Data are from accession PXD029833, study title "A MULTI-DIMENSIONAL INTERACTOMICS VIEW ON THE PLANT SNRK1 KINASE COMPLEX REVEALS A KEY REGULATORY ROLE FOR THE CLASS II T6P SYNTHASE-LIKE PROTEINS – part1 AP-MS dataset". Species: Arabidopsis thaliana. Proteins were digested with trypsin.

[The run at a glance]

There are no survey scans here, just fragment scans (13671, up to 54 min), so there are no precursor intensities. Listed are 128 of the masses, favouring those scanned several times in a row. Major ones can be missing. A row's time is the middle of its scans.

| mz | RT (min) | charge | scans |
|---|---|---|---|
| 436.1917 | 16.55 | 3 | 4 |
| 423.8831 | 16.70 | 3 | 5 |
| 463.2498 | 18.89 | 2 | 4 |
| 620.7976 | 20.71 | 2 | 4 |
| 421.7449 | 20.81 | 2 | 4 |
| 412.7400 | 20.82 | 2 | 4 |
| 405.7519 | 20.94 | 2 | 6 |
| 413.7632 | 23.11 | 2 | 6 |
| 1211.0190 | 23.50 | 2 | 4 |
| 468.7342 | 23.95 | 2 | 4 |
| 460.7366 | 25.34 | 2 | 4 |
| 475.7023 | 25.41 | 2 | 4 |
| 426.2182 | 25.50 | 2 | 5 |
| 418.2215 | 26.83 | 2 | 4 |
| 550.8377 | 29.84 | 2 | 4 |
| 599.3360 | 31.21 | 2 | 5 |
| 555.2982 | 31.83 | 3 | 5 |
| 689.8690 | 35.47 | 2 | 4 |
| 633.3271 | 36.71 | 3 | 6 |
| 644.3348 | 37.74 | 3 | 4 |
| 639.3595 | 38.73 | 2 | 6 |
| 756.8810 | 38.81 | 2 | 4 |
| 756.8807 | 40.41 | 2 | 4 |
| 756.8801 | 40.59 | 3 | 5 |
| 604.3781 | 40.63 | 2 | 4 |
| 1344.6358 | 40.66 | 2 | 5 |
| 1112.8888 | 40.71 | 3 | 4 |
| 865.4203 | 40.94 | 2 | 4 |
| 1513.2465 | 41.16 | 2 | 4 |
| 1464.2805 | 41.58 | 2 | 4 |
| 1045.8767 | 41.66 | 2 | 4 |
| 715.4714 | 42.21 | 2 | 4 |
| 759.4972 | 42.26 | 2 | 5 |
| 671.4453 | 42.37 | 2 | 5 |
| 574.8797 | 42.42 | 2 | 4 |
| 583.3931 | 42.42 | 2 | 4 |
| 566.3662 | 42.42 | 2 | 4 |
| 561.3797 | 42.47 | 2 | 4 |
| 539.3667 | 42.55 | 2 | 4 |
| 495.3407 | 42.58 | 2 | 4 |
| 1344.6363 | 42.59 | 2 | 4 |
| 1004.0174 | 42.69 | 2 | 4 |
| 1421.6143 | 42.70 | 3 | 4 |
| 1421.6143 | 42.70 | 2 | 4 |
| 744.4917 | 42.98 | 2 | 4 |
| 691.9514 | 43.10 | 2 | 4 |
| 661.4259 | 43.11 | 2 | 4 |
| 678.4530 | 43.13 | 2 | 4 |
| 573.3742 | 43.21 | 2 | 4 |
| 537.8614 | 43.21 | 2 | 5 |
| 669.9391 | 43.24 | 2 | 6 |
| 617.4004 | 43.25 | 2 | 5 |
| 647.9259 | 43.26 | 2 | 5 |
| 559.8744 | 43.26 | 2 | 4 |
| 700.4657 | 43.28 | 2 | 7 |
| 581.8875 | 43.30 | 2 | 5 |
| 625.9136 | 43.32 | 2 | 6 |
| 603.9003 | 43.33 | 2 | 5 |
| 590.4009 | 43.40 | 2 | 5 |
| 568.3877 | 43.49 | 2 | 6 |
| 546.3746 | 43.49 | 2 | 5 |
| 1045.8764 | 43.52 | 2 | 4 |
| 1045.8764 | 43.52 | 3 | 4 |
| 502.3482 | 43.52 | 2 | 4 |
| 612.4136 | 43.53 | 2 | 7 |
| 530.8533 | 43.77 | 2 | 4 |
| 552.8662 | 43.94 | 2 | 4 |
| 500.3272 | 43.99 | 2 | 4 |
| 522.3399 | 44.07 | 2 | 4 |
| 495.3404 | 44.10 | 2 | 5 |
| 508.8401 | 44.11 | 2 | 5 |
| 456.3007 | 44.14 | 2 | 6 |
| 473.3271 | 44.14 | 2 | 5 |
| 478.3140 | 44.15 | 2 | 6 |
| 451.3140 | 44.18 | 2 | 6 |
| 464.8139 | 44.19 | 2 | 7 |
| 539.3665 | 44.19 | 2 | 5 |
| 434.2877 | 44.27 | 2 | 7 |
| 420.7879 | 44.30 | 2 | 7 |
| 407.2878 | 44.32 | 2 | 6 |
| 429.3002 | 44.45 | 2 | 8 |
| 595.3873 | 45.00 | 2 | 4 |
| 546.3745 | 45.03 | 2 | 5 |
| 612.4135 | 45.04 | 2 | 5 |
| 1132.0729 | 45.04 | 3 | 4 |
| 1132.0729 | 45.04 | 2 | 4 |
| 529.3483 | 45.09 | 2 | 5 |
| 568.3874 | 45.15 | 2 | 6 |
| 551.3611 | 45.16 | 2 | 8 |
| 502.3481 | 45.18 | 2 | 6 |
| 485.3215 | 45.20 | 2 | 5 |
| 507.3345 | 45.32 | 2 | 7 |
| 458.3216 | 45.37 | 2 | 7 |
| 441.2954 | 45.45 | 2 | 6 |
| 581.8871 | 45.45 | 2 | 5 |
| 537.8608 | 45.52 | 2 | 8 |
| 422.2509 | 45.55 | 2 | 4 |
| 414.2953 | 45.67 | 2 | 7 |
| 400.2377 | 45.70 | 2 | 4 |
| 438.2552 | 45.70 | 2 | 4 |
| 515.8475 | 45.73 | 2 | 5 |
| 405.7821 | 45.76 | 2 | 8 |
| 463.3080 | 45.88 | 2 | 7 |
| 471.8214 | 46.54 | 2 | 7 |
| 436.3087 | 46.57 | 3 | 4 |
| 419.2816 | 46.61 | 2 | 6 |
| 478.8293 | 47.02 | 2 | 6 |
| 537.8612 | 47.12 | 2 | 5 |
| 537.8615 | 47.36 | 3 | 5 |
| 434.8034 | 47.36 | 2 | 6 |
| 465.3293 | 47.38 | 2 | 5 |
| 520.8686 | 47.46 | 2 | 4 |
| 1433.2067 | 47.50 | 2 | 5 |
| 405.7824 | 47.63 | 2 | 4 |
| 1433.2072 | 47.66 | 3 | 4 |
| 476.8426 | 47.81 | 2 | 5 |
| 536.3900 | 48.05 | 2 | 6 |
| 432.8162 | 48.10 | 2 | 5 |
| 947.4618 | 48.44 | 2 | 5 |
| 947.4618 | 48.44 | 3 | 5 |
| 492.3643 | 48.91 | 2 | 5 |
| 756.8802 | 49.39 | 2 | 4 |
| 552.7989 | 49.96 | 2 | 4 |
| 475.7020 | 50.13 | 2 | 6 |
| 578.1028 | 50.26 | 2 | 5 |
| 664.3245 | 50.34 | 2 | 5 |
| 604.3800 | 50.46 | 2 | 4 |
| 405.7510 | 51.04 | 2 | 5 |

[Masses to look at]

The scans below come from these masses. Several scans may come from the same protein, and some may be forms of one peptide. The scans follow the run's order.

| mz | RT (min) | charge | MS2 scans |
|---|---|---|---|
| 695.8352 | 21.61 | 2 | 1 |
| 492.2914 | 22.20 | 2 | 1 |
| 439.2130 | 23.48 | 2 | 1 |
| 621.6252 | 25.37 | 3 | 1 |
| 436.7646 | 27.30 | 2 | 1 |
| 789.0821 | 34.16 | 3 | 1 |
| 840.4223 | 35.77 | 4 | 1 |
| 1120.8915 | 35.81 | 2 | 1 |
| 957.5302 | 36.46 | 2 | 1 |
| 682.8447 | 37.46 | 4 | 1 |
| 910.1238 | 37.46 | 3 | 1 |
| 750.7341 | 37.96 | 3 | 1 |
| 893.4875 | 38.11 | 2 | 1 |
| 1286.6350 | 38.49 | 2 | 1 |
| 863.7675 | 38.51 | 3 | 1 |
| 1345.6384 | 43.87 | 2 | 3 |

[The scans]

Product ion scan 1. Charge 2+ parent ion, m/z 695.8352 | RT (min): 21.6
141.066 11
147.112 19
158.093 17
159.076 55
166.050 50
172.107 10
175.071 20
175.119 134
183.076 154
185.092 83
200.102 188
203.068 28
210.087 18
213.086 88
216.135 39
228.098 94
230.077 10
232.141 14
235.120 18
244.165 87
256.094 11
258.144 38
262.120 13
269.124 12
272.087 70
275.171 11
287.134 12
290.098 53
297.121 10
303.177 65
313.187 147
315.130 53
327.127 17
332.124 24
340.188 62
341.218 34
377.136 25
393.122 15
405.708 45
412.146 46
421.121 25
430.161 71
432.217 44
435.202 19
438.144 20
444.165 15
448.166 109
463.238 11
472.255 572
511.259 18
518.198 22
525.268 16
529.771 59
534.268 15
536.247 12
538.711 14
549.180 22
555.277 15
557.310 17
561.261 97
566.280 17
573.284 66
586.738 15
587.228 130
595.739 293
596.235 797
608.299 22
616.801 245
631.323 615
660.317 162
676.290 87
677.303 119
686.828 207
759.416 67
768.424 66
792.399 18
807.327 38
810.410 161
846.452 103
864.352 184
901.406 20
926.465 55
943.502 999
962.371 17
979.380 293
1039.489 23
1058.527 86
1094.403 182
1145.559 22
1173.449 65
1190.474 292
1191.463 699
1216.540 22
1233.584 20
Fragment assignments: 141.066 b2-H2O, 158.093 y1-NH3, 159.076 b2, 175.071 internal SS, 175.119 y1, 185.092 internal PS, 203.068 internal SD, 213.086 internal DP, 216.135 internal SK, 228.098 b3-H2O, 272.087 internal SSD-H2O, 287.134 y2-NH3, 290.098 internal SSD, 313.187 internal PSK, 315.130 b4-H2O, 430.161 b5-H2O, 435.202 y3, 448.166 b5, 472.255 y8++, 529.771 y9++, 534.268 y4, 573.284 y10++, 616.801 y11++, 631.323 y5, 660.317 y12++, 686.828 p-H2O++, 759.416 y6, 846.452 y7, 943.502 y8, 1058.527 y9, 1145.559 y10, 1216.540 b12
Candidate peptides:
1. ASSSDPSKPVMER: 99%
Source protein: Uncharacterized protein (AXX17_At1g62740, A0A178WF68)
Likely also present: AQPDNGMDEEQR/2 at m/z 695.29, with 200.102 b2, 303.177 y2, 432.217 y3, 561.261 y4, 676.290 y5, 807.327 y6, 864.352 y7, 1190.474 y10

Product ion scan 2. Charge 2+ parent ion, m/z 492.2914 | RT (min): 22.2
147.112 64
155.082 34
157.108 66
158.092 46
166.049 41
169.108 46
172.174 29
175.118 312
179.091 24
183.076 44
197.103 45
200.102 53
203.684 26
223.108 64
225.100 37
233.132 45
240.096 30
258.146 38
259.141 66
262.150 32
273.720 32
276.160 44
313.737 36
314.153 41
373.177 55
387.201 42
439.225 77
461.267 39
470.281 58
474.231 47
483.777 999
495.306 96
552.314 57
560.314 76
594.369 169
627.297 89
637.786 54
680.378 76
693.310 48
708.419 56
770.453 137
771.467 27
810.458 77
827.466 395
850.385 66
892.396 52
Fragment assignments: 155.082 internal GP, 157.108 y1-H2O, 158.092 y1-NH3, 175.118 y1, 197.103 b2-NH3, 259.141 y2-NH3, 373.177 y3-NH3, 483.777 p-NH3++, 495.306 b5, 560.314 y5, 594.369 b6, 708.419 b7, 770.453 y7, 810.458 y8-NH3, 827.466 y8
Candidate peptides:
1. RGPLAVNTR: 99%
Source protein: THO complex subunit 4C (ALY3, Q94EH8)

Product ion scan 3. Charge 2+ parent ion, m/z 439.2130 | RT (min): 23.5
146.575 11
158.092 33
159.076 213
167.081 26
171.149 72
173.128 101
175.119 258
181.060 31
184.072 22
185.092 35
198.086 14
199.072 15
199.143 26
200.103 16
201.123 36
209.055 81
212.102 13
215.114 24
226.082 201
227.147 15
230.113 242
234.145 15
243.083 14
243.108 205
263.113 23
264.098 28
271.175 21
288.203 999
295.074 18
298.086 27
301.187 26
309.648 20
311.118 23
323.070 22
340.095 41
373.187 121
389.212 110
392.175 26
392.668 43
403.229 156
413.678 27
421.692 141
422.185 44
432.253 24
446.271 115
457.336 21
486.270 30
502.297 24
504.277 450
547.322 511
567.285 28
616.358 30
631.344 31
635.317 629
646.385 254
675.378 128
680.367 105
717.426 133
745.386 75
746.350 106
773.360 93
Fragment assignments: 158.092 y1-NH3, 175.119 y1, 215.114 a2, 226.082 b2-NH3, 243.108 b2, 271.175 y2-NH3, 288.203 y2, 309.648 y5-NH3++, 373.187 y6-H2O++, 403.229 y3, 486.270 y4-H2O, 504.277 y4, 635.317 y5, 746.350 y6-NH3
Candidate peptides:
1. NQMTDLR: 99%
Source protein: Uncharacterized protein (At2g45520, A0A178VWY9)

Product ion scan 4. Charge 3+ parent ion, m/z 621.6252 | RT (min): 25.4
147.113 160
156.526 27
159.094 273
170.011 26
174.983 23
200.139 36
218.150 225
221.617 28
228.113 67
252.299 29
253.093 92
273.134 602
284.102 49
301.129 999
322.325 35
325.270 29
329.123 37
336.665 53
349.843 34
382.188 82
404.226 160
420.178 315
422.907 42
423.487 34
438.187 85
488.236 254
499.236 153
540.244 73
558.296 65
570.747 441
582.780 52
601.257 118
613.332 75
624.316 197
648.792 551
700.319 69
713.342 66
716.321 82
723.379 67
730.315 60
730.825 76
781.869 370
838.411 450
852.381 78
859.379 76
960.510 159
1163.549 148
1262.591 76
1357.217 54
Fragment assignments: 147.113 y1, 159.094 imm. W, 200.139 y2-H2O, 218.150 y2, 253.093 internal HD, 273.134 a2, 301.129 b2, 404.226 y3, 420.178 b3-H2O, 438.187 b3, 488.236 y8++, 570.747 b9++, 601.257 b4, 624.316 y5, 648.792 b11++, 700.319 b5, 713.342 y12++, 723.379 y6, 730.315 b12++, 781.869 y13++, 838.411 y7, 1163.549 y10, 1262.591 y11
Candidate peptides:
1. HYHYVSTHDVGYWAK: 99%
Source protein: Probable alpha,alpha-trehalose-phosphate synthase [UDP-forming] 9 (TPS9, Q9LRA7)

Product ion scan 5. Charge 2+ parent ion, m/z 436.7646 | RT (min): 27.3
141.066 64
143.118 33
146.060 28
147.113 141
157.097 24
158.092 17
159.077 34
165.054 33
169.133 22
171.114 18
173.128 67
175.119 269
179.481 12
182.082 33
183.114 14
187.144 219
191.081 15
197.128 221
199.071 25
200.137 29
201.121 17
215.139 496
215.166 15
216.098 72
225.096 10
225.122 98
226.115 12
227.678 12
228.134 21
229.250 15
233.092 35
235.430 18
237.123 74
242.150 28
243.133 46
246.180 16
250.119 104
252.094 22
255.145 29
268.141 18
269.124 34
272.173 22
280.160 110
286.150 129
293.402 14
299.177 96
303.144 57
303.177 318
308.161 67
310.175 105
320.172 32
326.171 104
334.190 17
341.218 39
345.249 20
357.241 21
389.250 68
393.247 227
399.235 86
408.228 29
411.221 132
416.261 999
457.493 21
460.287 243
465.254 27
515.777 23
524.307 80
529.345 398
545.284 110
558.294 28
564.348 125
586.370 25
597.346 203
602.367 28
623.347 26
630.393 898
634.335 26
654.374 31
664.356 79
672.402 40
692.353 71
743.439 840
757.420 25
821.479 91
Fragment assignments: 158.092 y1-NH3, 175.119 y1, 215.139 a2, 225.122 b2-H2O, 242.150 internal IQ, 243.133 b2, 286.150 y2-NH3, 303.177 y2, 326.171 b3-H2O, 399.235 y3-NH3, 416.261 y3, 529.345 y4, 630.393 y5
Candidate peptides:
1. ELTIIQR: 98%
Source protein: Small ribosomal subunit protein uS4m (RPS4, Q31708)

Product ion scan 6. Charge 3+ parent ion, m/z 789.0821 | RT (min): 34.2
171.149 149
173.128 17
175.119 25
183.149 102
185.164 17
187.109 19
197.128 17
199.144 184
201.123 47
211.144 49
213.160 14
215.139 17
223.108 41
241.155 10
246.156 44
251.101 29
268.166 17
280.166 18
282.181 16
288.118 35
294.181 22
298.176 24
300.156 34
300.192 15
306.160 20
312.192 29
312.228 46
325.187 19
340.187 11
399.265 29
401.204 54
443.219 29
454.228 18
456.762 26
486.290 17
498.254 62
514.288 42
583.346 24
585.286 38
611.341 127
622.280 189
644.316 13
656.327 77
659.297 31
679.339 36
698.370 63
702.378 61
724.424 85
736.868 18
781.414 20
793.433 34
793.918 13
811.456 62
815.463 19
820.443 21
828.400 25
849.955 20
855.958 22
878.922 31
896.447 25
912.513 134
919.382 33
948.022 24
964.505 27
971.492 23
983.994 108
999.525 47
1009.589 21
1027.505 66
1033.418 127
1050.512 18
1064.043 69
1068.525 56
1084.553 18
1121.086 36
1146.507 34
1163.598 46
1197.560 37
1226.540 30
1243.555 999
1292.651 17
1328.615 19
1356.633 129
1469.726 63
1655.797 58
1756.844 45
Fragment assignments: 171.149 a2, 173.128 internal IS-CO, 175.119 y1, 183.149 internal PI-CO, 185.164 internal VI-CO, 197.128 internal IT-H2O, 199.144 b2, 201.123 internal IS, 211.144 internal PI, 213.160 internal VI, 215.139 internal IT, 280.166 internal ISP-H2O, 282.181 internal VIS-H2O, 288.118 internal TGE, 294.181 internal PIT-H2O, 298.176 internal ISP, 300.156 internal GEL, 300.192 internal VIS, 306.160 y2, 312.192 internal PIT, 312.228 b3, 325.187 internal PIN, 399.265 b4, 401.204 internal ITGE, 443.219 y3, 454.228 internal PINE, 498.254 internal PITGE, 611.341 internal PITGEL, 622.280 y10++, 659.297 y5, 828.400 y14++, 878.922 y15++, 919.382 y7, 983.994 y17++, 1009.589 b10, 1027.505 y18++, 1033.418 y8, 1146.507 y9, 1226.540 y10-NH3, 1243.555 y10, 1356.633 y11, 1469.726 y12, 1655.797 y14, 1756.844 y15
Candidate peptides:
1. VVISPITGELIPINEMSEHMR: 99%
Source protein: Probable splicing factor 3A subunit 1 (At1g14650, Q8RXF1)

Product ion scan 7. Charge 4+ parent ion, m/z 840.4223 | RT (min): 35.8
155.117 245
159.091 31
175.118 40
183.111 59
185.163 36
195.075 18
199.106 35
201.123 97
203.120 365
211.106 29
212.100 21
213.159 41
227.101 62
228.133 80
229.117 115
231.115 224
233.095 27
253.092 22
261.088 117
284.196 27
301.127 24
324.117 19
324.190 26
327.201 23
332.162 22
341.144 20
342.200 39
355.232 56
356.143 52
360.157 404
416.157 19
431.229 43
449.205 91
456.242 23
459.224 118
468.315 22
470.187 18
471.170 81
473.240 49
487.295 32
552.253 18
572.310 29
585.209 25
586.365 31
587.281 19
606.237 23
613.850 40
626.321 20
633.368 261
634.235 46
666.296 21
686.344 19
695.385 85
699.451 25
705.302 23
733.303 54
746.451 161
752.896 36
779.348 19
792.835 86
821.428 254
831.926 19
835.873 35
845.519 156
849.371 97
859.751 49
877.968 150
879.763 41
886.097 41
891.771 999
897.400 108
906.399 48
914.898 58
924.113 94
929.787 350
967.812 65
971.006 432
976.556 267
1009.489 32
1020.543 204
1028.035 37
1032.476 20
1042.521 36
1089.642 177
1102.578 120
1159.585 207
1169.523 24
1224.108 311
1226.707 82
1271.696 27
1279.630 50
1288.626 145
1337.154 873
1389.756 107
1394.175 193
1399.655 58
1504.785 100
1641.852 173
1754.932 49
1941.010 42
Fragment assignments: 159.091 imm. W, 175.118 y1, 185.163 internal VI-CO, 199.106 internal PT, 201.123 internal EV-CO, 203.120 a2, 211.106 internal EV-H2O, 212.100 internal NP, 213.159 internal VI, 227.101 internal PE, 228.133 internal IN, 229.117 internal EV, 231.115 b2, 233.095 internal ME-CO, 253.092 internal HD, 261.088 internal ME, 301.127 internal YH, 324.190 internal EVI-H2O, 327.201 internal VIN, 332.162 a3, 341.144 internal NPE, 342.200 internal EVI, 356.143 internal PEE, 360.157 b3, 416.157 internal HDY, 431.229 a4, 456.242 internal EVIN, 459.224 b4, 470.187 internal NPEE, 471.170 internal PEED, 473.240 internal MEVI, 552.253 internal WIHD, 572.310 b5, 613.850 y10++, 633.368 y5, 634.235 internal PEEDY, 686.344 b6, 695.385 y11++, 733.303 internal PEEDYV, 746.451 y6, 752.896 y12++, 821.428 y13++, 845.519 y7, 877.968 y14++, 891.771 y21+++, 929.787 y22+++, 971.006 y15++, 976.556 y8, 1020.543 y16++, 1089.642 y9, 1159.585 y18++, 1224.108 y19++, 1226.707 y10, 1279.630 y20-H2O++, 1288.626 y20++, 1337.154 y21++, 1389.756 y11, 1394.175 y22++, 1504.785 y12, 1641.852 y13, 1754.932 y14, 1941.010 y15
Candidate peptides:
1. VMEVINPEEDYVWIHDYHLMVLPTFLR: 99%
Source protein: Probable alpha,alpha-trehalose-phosphate synthase [UDP-forming] 9 (TPS9, Q9LRA7)

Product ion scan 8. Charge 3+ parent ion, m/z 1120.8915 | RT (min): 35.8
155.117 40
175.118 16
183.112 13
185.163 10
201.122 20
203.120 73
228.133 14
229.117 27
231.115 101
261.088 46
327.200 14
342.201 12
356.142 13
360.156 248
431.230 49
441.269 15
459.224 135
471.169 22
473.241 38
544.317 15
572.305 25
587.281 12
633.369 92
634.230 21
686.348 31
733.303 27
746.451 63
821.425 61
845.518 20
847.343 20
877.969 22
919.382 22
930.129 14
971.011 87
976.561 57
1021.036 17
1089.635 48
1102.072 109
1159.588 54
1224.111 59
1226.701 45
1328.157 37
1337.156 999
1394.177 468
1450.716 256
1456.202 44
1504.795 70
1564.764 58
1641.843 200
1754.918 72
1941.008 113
Fragment assignments: 175.118 y1, 201.122 internal EV-CO, 203.120 a2, 228.133 internal IN, 229.117 internal EV, 231.115 b2, 261.088 internal ME, 327.200 internal VIN, 342.201 internal EVI, 356.142 internal PEE, 360.156 b3, 431.230 a4, 459.224 b4, 471.169 internal PEED, 473.241 internal MEVI, 544.317 a5, 572.305 b5, 633.369 y5, 634.230 internal PEEDY, 686.348 b6, 733.303 internal PEEDYV, 746.451 y6, 821.425 y13++, 845.518 y7, 877.969 y14++, 971.011 y15++, 976.561 y8, 1089.635 y9, 1102.072 y17++, 1159.588 y18++, 1224.111 y19++, 1226.701 y10, 1328.157 y21-H2O++, 1337.156 y21++, 1394.177 y22++, 1450.716 y23++, 1504.795 y12, 1564.764 y25++, 1641.843 y13, 1754.918 y14, 1941.008 y15
Candidate peptides:
1. VMEVINPEEDYVWIHDYHLMVLPTFLR with an M+2 precursor: 99%
Source protein: Probable alpha,alpha-trehalose-phosphate synthase [UDP-forming] 9 (TPS9, Q9LRA7)

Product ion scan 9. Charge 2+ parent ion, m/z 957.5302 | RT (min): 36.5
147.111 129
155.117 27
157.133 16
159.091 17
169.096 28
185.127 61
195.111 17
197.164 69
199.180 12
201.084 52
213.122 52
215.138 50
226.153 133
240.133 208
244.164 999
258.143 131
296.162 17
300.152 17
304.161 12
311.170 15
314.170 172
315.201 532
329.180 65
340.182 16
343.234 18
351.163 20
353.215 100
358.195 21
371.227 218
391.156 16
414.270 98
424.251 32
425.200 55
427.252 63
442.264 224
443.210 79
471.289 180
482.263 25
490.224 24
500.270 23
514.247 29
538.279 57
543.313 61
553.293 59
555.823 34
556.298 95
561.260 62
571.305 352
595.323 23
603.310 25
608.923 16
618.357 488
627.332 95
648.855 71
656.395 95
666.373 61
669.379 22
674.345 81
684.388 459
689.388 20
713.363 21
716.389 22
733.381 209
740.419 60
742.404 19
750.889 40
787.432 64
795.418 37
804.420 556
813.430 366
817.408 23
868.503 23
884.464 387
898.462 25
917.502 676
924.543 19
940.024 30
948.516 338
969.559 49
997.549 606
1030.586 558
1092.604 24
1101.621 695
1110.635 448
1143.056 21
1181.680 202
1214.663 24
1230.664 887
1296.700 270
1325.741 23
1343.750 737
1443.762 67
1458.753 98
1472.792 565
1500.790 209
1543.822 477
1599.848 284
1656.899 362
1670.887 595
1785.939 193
Fragment assignments: 147.111 y1, 157.133 internal LA-CO, 169.096 internal AP, 185.127 internal LA, 201.084 internal AE, 226.153 y2-H2O, 240.133 b2-H2O, 244.164 y2, 258.143 b2, 300.152 internal LAD, 304.161 internal FGV, 314.170 internal ELA, 315.201 y3, 343.234 a3, 353.215 b3-H2O, 371.227 b3, 391.156 internal ADFG, 414.270 y4, 424.251 b4-H2O, 427.252 internal LAEL, 442.264 b4, 443.210 internal ELAE, 471.289 y5, 543.313 a5, 553.293 b5-H2O, 555.823 b10++, 571.305 b5, 618.357 y6, 648.855 b12++, 656.395 a6, 666.373 b6-H2O, 684.388 b6, 733.381 y7, 750.889 b14++, 795.418 b7-H2O, 804.420 y8, 813.430 b7, 884.464 b8, 917.502 y9, 948.516 p-H2O++, 969.559 a9, 997.549 b9, 1030.586 y10, 1101.621 y11, 1110.635 b10, 1181.680 b11, 1230.664 y12, 1296.700 b12, 1325.741 y13-H2O, 1343.750 y13, 1443.762 b13, 1472.792 y14, 1500.790 b14, 1543.822 y15, 1599.848 b15, 1656.899 y16, 1670.887 b16, 1785.939 y17
Candidate peptides:
1. KELAELEALLADFGVAPK: 99%
Source protein: Expressed protein (At2g25670, Q9SL96)

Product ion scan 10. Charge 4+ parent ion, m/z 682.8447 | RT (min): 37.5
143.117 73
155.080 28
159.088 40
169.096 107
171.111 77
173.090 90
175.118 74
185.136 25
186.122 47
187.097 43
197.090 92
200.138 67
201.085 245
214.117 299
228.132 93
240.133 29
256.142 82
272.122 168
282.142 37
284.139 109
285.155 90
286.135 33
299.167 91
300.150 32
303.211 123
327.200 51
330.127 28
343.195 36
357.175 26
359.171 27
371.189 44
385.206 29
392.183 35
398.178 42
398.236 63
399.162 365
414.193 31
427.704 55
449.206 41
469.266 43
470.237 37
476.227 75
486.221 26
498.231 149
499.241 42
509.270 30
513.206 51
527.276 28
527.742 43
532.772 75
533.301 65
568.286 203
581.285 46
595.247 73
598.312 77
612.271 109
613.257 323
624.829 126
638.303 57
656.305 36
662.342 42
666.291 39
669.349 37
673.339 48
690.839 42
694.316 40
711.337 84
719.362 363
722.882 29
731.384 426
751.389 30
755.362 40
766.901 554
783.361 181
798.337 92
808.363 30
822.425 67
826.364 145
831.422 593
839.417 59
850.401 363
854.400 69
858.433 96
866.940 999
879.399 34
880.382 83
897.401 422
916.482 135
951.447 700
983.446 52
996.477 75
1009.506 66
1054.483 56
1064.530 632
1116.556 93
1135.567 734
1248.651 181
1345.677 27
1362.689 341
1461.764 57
Fragment assignments: 143.117 internal AV-CO, 159.088 imm. W, 171.111 internal AV, 173.090 internal AE-CO, 175.118 y1, 186.122 a2, 197.090 b2-NH3, 200.138 internal NL-CO, 201.085 internal AE, 214.117 b2, 228.132 internal NL, 272.122 internal AEA, 282.142 internal VAE-H2O, 284.139 y7+++, 285.155 internal AVN, 286.135 internal VDA, 299.167 internal NLA, 300.150 internal VAE, 303.211 y2, 327.200 internal VNL, 330.127 internal DVD, 357.175 internal DAVA, 371.189 internal AVAE, 385.206 internal VDAV, 398.178 internal NPW, 398.236 internal AVNL, 399.162 internal PWD, 414.193 internal EAVN, 476.227 y8++, 498.231 internal PWDV, 513.206 internal NPWD, 532.772 y9++, 533.301 y4, 568.286 y10++, 595.247 b5-NH3, 612.271 b5, 613.257 internal PWDVD, 624.829 y11++, 662.342 y5, 673.339 y19+++, 694.316 b6-NH3, 711.337 b6, 719.362 y6, 731.384 y13++, 766.901 y14++, 822.425 y15-H2O++, 826.364 b7, 831.422 y15++, 850.401 y7, 858.433 y16-NH3++, 866.940 y16++, 879.399 b8-H2O, 880.382 b8-NH3, 897.401 b8, 916.482 y17++, 951.447 y8, 996.477 b9, 1009.506 y19++, 1064.530 y9, 1116.556 y21++, 1135.567 y10, 1248.651 y11, 1362.689 y12, 1461.764 y13
Candidate peptides:
1. VNPWDVDAVAEAVNLALTMGETEKR: 99%
Source protein: Probable alpha,alpha-trehalose-phosphate synthase [UDP-forming] 9 (TPS9, Q9LRA7)

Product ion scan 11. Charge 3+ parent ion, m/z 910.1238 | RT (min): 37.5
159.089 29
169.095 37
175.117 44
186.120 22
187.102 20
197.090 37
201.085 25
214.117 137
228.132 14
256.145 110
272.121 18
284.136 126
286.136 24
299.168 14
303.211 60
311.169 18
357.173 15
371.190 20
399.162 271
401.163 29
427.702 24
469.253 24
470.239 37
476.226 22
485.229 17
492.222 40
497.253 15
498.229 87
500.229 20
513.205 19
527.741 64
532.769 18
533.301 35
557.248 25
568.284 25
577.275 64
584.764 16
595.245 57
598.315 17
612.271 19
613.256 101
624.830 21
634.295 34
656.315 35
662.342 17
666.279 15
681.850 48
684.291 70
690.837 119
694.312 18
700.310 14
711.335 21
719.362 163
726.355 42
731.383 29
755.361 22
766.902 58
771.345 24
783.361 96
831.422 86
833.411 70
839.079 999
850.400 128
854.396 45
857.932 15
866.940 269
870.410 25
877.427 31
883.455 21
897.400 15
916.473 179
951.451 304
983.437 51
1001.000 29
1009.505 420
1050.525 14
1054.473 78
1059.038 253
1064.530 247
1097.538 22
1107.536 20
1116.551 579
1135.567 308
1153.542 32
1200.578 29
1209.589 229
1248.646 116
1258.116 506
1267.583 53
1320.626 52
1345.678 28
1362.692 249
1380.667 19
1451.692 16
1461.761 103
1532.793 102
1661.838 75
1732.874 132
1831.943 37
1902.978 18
The same neutral mass as scan 10, in a different charge state and at about the same time. The peaks in common include that scan's y13, y13++, y14++, y15++, y16++, y17++, y19++ and y21++.
Fragment assignments: 159.089 imm. W, 175.117 y1, 186.120 a2, 197.090 b2-NH3, 201.085 internal AE, 214.117 b2, 228.132 internal NL, 272.121 internal AEA, 284.136 internal PW, 286.136 internal VDA, 299.168 internal NLA, 303.211 y2, 311.169 b3, 357.173 internal DAVA, 371.190 internal AVAE, 399.162 internal PWD, 401.163 internal DVDA, 476.226 y8++, 498.229 internal PWDV, 513.205 internal NPWD, 532.769 y9++, 533.301 y4, 568.284 y10++, 595.245 b5-NH3, 612.271 b5, 613.256 internal PWDVD, 624.830 y11++, 662.342 y5, 681.850 y12++, 684.291 internal PWDVDA, 694.312 b6-NH3, 711.335 b6, 719.362 y6, 731.383 y13++, 766.902 y14++, 831.422 y15++, 839.079 y23+++, 850.400 y7, 857.932 y16-H2O++, 866.940 y16++, 897.400 b8, 916.473 y17++, 951.451 y8, 1001.000 y19-NH3++, 1009.505 y19++, 1050.525 y20-NH3++, 1059.038 y20++, 1064.530 y9, 1107.536 y21-H2O++, 1116.551 y21++, 1135.567 y10, 1200.578 y22-H2O++, 1209.589 y22++, 1248.646 y11, 1258.116 y23++, 1267.583 b12, 1362.692 y12, 1461.761 y13, 1532.793 y14, 1661.838 y15, 1732.874 y16, 1831.943 y17, 1902.978 y18
Candidate peptides:
1. VNPWDVDAVAEAVNLALTMGETEKR: 99%
Source protein: Probable alpha,alpha-trehalose-phosphate synthase [UDP-forming] 9 (TPS9, Q9LRA7)

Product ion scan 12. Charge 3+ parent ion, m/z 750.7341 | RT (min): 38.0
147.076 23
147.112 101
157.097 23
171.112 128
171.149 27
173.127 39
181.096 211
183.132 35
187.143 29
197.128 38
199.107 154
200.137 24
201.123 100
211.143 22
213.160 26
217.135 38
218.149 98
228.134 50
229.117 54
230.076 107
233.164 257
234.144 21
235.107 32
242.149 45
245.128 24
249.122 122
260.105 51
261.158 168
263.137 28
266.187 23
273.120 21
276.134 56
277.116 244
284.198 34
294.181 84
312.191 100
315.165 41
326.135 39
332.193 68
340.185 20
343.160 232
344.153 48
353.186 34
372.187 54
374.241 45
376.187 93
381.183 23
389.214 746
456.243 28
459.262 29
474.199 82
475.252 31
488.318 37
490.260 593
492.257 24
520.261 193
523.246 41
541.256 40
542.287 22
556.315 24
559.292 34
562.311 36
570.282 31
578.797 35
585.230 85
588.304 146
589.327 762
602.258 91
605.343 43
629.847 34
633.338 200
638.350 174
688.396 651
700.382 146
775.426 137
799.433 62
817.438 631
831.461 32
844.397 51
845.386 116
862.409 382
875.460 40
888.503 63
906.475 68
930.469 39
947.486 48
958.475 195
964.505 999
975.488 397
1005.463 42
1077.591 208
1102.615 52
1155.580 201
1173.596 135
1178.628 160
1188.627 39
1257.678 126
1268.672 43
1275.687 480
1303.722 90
Fragment assignments: 147.112 y1, 171.112 internal PT-CO, 181.096 internal PT-H2O, 199.107 internal PT, 200.137 y2-H2O, 201.123 y2-NH3, 211.143 internal LP, 217.135 internal MI-CO, 218.149 y2, 228.134 internal IN, 229.117 internal DL, 230.076 internal ND, 233.164 a2, 245.128 internal MI, 249.122 internal FE-CO, 260.105 internal QM, 261.158 b2, 273.120 internal TGN, 276.134 internal FQ, 277.116 internal FE, 294.181 internal LPT-H2O, 312.191 internal LPT, 315.165 y3-NH3, 332.193 y3, 343.160 internal IND, 344.153 internal TGNA, 372.187 b3-NH3, 376.187 internal FEV, 389.214 b3, 456.243 internal INDL, 474.199 internal MIND, 475.252 internal FEVV, 490.260 y5, 520.261 b4, 588.304 internal PTIFE, 589.327 y6, 605.343 a5, 633.338 b5, 638.350 y12++, 688.396 y7, 799.433 y8-H2O, 817.438 y8, 844.397 b7-H2O, 845.386 b7-NH3, 862.409 b7, 947.486 y9-NH3, 958.475 b8-NH3, 964.505 y9, 975.488 b8, 1077.591 y10, 1155.580 b10-H2O, 1173.596 b10, 1178.628 y11, 1257.678 y12-H2O, 1268.672 b11-H2O, 1275.687 y12
Candidate peptides:
1. LFQMINDLPTIFEVVTGNAK: 99%
Source protein: PHD finger protein ALFIN-LIKE 7 (AL7, Q8LA16)

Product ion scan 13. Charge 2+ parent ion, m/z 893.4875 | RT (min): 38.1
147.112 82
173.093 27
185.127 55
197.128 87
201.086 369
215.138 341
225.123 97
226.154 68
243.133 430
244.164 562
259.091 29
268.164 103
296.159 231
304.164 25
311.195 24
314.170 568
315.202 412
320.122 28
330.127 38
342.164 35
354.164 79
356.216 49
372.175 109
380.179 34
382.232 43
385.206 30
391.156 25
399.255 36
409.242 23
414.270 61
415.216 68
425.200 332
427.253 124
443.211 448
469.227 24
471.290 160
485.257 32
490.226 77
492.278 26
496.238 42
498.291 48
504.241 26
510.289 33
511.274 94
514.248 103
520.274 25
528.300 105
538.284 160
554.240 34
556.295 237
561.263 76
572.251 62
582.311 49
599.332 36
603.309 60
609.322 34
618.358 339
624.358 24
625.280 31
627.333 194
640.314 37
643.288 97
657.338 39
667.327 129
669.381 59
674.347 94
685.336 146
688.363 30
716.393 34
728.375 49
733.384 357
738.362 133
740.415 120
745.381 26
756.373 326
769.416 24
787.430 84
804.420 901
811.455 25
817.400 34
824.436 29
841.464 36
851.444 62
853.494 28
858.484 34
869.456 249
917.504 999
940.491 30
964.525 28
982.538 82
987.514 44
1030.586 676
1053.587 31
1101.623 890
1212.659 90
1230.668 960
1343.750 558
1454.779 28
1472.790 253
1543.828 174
Relative to scan 9, this peptide measures about 128.09 Da lighter. The peaks in common include scan 9's y8, y9, y10, y11, y12, y13, y14 and y15. Moved by the same mass: scan 9's b4 to 314.170 (b3 here), b5 to 443.211 (b4 here), b6 to 556.295 (b5 here), b7 to 685.336 (b6 here), b8 to 756.373 (b7 here).
Fragment assignments: 147.112 y1, 173.093 internal AE-CO, 185.127 internal LA, 201.086 internal AE, 215.138 a2, 225.123 b2-H2O, 226.154 y2-H2O, 243.133 b2, 244.164 y2, 268.164 internal VAP, 296.159 b3-H2O, 304.164 internal FGV, 314.170 b3, 315.202 y3, 320.122 internal DFG, 354.164 internal ELE-H2O, 372.175 internal ELE, 391.156 internal ADFG, 414.270 y4, 415.216 a4, 425.200 b4-H2O, 427.253 internal LAEL, 443.211 b4, 471.290 y5, 528.300 a5, 538.284 b5-H2O, 556.295 b5, 618.358 y6, 657.338 a6, 667.327 b6-H2O, 685.336 b6, 728.375 a7, 733.384 y7, 738.362 b7-H2O, 756.373 b7, 804.420 y8, 841.464 a8, 851.444 b8-H2O, 869.456 b8, 917.504 y9, 964.525 b9-H2O, 982.538 b9, 1030.586 y10, 1101.623 y11, 1212.659 y12-H2O, 1230.668 y12, 1343.750 y13, 1454.779 y14-H2O, 1472.790 y14, 1543.828 y15
Candidate peptides:
1. ELAELEALLADFGVAPK: 99%
Source protein: Expressed protein (At2g25670, Q9SL96)

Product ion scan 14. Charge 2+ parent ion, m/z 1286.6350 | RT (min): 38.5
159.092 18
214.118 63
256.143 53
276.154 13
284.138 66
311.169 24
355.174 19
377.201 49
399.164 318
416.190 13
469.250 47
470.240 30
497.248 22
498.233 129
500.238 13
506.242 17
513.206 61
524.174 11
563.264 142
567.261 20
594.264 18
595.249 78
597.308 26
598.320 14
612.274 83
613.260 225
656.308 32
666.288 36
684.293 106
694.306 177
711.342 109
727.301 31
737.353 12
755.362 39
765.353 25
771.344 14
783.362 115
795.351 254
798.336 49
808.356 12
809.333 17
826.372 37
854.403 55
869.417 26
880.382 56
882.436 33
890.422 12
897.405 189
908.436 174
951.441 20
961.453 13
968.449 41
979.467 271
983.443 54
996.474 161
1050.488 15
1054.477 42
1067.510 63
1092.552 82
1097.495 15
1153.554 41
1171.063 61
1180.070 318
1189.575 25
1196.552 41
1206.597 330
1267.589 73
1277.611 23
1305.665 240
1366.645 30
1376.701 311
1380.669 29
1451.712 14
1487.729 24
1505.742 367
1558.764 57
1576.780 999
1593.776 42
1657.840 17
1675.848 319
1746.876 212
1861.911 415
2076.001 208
Against scan 11, the neutral mass is about 156.09 Da lighter. The peaks in common include scan 11's b2, b3, b5, b6, b8 and b12. Moved by the same mass: scan 11's y4 to 377.201 (y3 here), y5 to 506.242 (y4 here), y6 to 563.264 (y5 here), y7 to 694.306 (y6 here), y8 to 795.351 (y7 here).
Fragment assignments: 159.092 imm. W, 214.118 b2, 256.143 internal PW-CO, 276.154 y2, 284.138 internal PW, 311.169 b3, 377.201 y3, 399.164 internal PWD, 469.250 a4, 497.248 b4, 498.233 internal PWDV, 506.242 y4, 513.206 internal NPWD, 563.264 y5, 594.264 b5-H2O, 595.249 b5-NH3, 612.274 b5, 613.260 internal PWDVD, 684.293 internal PWDVDA, 694.306 y6, 711.342 b6, 795.351 y7, 808.356 b7-H2O, 826.372 b7, 880.382 b8-NH3, 890.422 y8-H2O, 897.405 b8, 908.436 y8, 961.453 y9-H2O, 979.467 y9, 996.474 b9, 1050.488 b10-NH3, 1067.510 b10, 1092.552 y10, 1171.063 y22-H2O++, 1180.070 y22++, 1189.575 y11-NH3, 1196.552 b11, 1206.597 y11, 1267.589 b12, 1277.611 p-H2O++, 1305.665 y12, 1366.645 b13, 1376.701 y13, 1487.729 y14-H2O, 1505.742 y14, 1558.764 y15-H2O, 1576.780 y15, 1593.776 b15, 1657.840 y16-H2O, 1675.848 y16, 1746.876 y17, 1861.911 y18, 2076.001 y20
Candidate peptides:
1. VNPWDVDAVAEAVNLALTMGETEK: 99%
Source protein: Probable alpha,alpha-trehalose-phosphate synthase [UDP-forming] 9 (TPS9, Q9LRA7)

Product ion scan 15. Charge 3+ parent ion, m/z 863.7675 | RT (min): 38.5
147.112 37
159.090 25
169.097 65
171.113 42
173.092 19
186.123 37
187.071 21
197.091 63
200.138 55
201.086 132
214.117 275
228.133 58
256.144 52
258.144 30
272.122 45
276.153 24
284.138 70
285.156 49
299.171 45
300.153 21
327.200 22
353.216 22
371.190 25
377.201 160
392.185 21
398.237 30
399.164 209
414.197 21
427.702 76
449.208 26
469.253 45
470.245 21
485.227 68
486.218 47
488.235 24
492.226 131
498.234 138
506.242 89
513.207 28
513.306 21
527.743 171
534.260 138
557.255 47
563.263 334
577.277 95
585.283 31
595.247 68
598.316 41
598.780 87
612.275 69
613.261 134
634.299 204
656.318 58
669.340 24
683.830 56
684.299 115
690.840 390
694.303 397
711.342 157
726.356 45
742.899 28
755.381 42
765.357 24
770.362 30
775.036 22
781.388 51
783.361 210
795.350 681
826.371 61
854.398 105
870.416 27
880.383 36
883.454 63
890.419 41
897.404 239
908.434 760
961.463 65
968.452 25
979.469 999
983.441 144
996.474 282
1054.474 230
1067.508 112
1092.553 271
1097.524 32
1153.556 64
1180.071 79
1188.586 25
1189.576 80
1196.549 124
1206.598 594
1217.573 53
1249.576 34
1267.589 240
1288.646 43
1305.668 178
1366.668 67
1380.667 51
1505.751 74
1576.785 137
Fragment assignments: 147.112 y1, 159.090 imm. W, 171.113 internal AV, 173.092 internal AE-CO, 186.123 a2, 187.071 internal DA, 197.091 b2-NH3, 200.138 internal NL-CO, 201.086 internal AE, 214.117 b2, 228.133 internal NL, 258.144 y2-H2O, 272.122 internal AEA, 276.153 y2, 285.156 internal AVN, 299.171 internal NLA, 300.153 internal VAE, 327.200 internal VNL, 371.190 internal AVAE, 377.201 y3, 398.237 internal AVNL, 414.197 internal EAVN, 488.235 y4-H2O, 506.242 y4, 563.263 y5, 694.303 y6, 795.350 y7, 890.419 y8-H2O, 908.434 y8, 961.463 y9-H2O, 979.469 y9, 1092.553 y10, 1188.586 y11-H2O, 1189.576 y11-NH3, 1206.598 y11, 1288.646 y12-NH3, 1305.668 y12, 1505.751 y14, 1576.785 y15
Candidate peptides:
1. VNPW[+15.9949]DVDAVAEAVNLALTMGETEK with an M+1 precursor: 80%
2. VNP[+15.9949]WDVDAVAEAVNLALTMGETEK with an M+1 precursor: 10%
Localization is not certain.
Source protein: Probable alpha,alpha-trehalose-phosphate synthase [UDP-forming] 9 (TPS9, Q9LRA7)

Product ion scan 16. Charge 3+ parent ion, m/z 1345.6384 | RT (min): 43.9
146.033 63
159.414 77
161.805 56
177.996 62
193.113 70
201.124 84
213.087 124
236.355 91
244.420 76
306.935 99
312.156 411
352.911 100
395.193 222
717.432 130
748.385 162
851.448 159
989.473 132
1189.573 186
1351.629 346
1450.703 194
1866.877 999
Fragment assignments: no assignments
Candidate peptides: no reliable match

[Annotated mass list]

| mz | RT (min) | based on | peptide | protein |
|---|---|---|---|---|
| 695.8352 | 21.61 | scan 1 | ASSSDPSKPVMER | Uncharacterized protein (A0A178WF68) |
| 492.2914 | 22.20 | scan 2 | RGPLAVNTR | ALY3 |
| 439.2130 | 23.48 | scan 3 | NQMTDLR | Uncharacterized protein (A0A178VWY9) |
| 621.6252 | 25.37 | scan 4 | HYHYVSTHDVGYWAK | TPS9 |
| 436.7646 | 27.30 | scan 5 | ELTIIQR | RPS4 |
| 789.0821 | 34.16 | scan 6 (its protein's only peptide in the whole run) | VVISPITGELIPINEMSEHMR | At1g14650 (rests on one peptide) |
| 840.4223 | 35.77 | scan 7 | VMEVINPEEDYVWIHDYHLMVLPTFLR | TPS9 |
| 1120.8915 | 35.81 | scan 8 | VMEVINPEEDYVWIHDYHLMVLPTFLR with an M+2 precursor | TPS9 |
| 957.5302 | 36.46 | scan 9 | KELAELEALLADFGVAPK | Expressed protein (Q9SL96) |
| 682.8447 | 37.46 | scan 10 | VNPWDVDAVAEAVNLALTMGETEKR | TPS9 |
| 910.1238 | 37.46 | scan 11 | VNPWDVDAVAEAVNLALTMGETEKR | TPS9 |
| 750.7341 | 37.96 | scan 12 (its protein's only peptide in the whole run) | LFQMINDLPTIFEVVTGNAK | AL7 (rests on one peptide) |
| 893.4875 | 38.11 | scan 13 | ELAELEALLADFGVAPK | Expressed protein (Q9SL96) |
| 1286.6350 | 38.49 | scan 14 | VNPWDVDAVAEAVNLALTMGETEK | TPS9 |
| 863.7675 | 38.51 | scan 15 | VNPW[+15.9949]DVDAVAEAVNLALTMGETEK with an M+1 precursor (site uncertain) | TPS9 |
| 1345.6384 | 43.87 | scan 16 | no label | - |

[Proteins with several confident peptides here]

- Scans 4, 7, 8, 10, 11, 14 and 15: 4 peptides of Probable alpha,alpha-trehalose-phosphate synthase [UDP-forming] 9 (TPS9, Q9LRA7). These scans cover residues 191-217, 494-518 and 524-538 of its 867 residues.
- Scans 9 and 13: 2 peptides of Expressed protein (At2g25670, Q9SL96). These scans cover residues 166-183 of its 318 residues.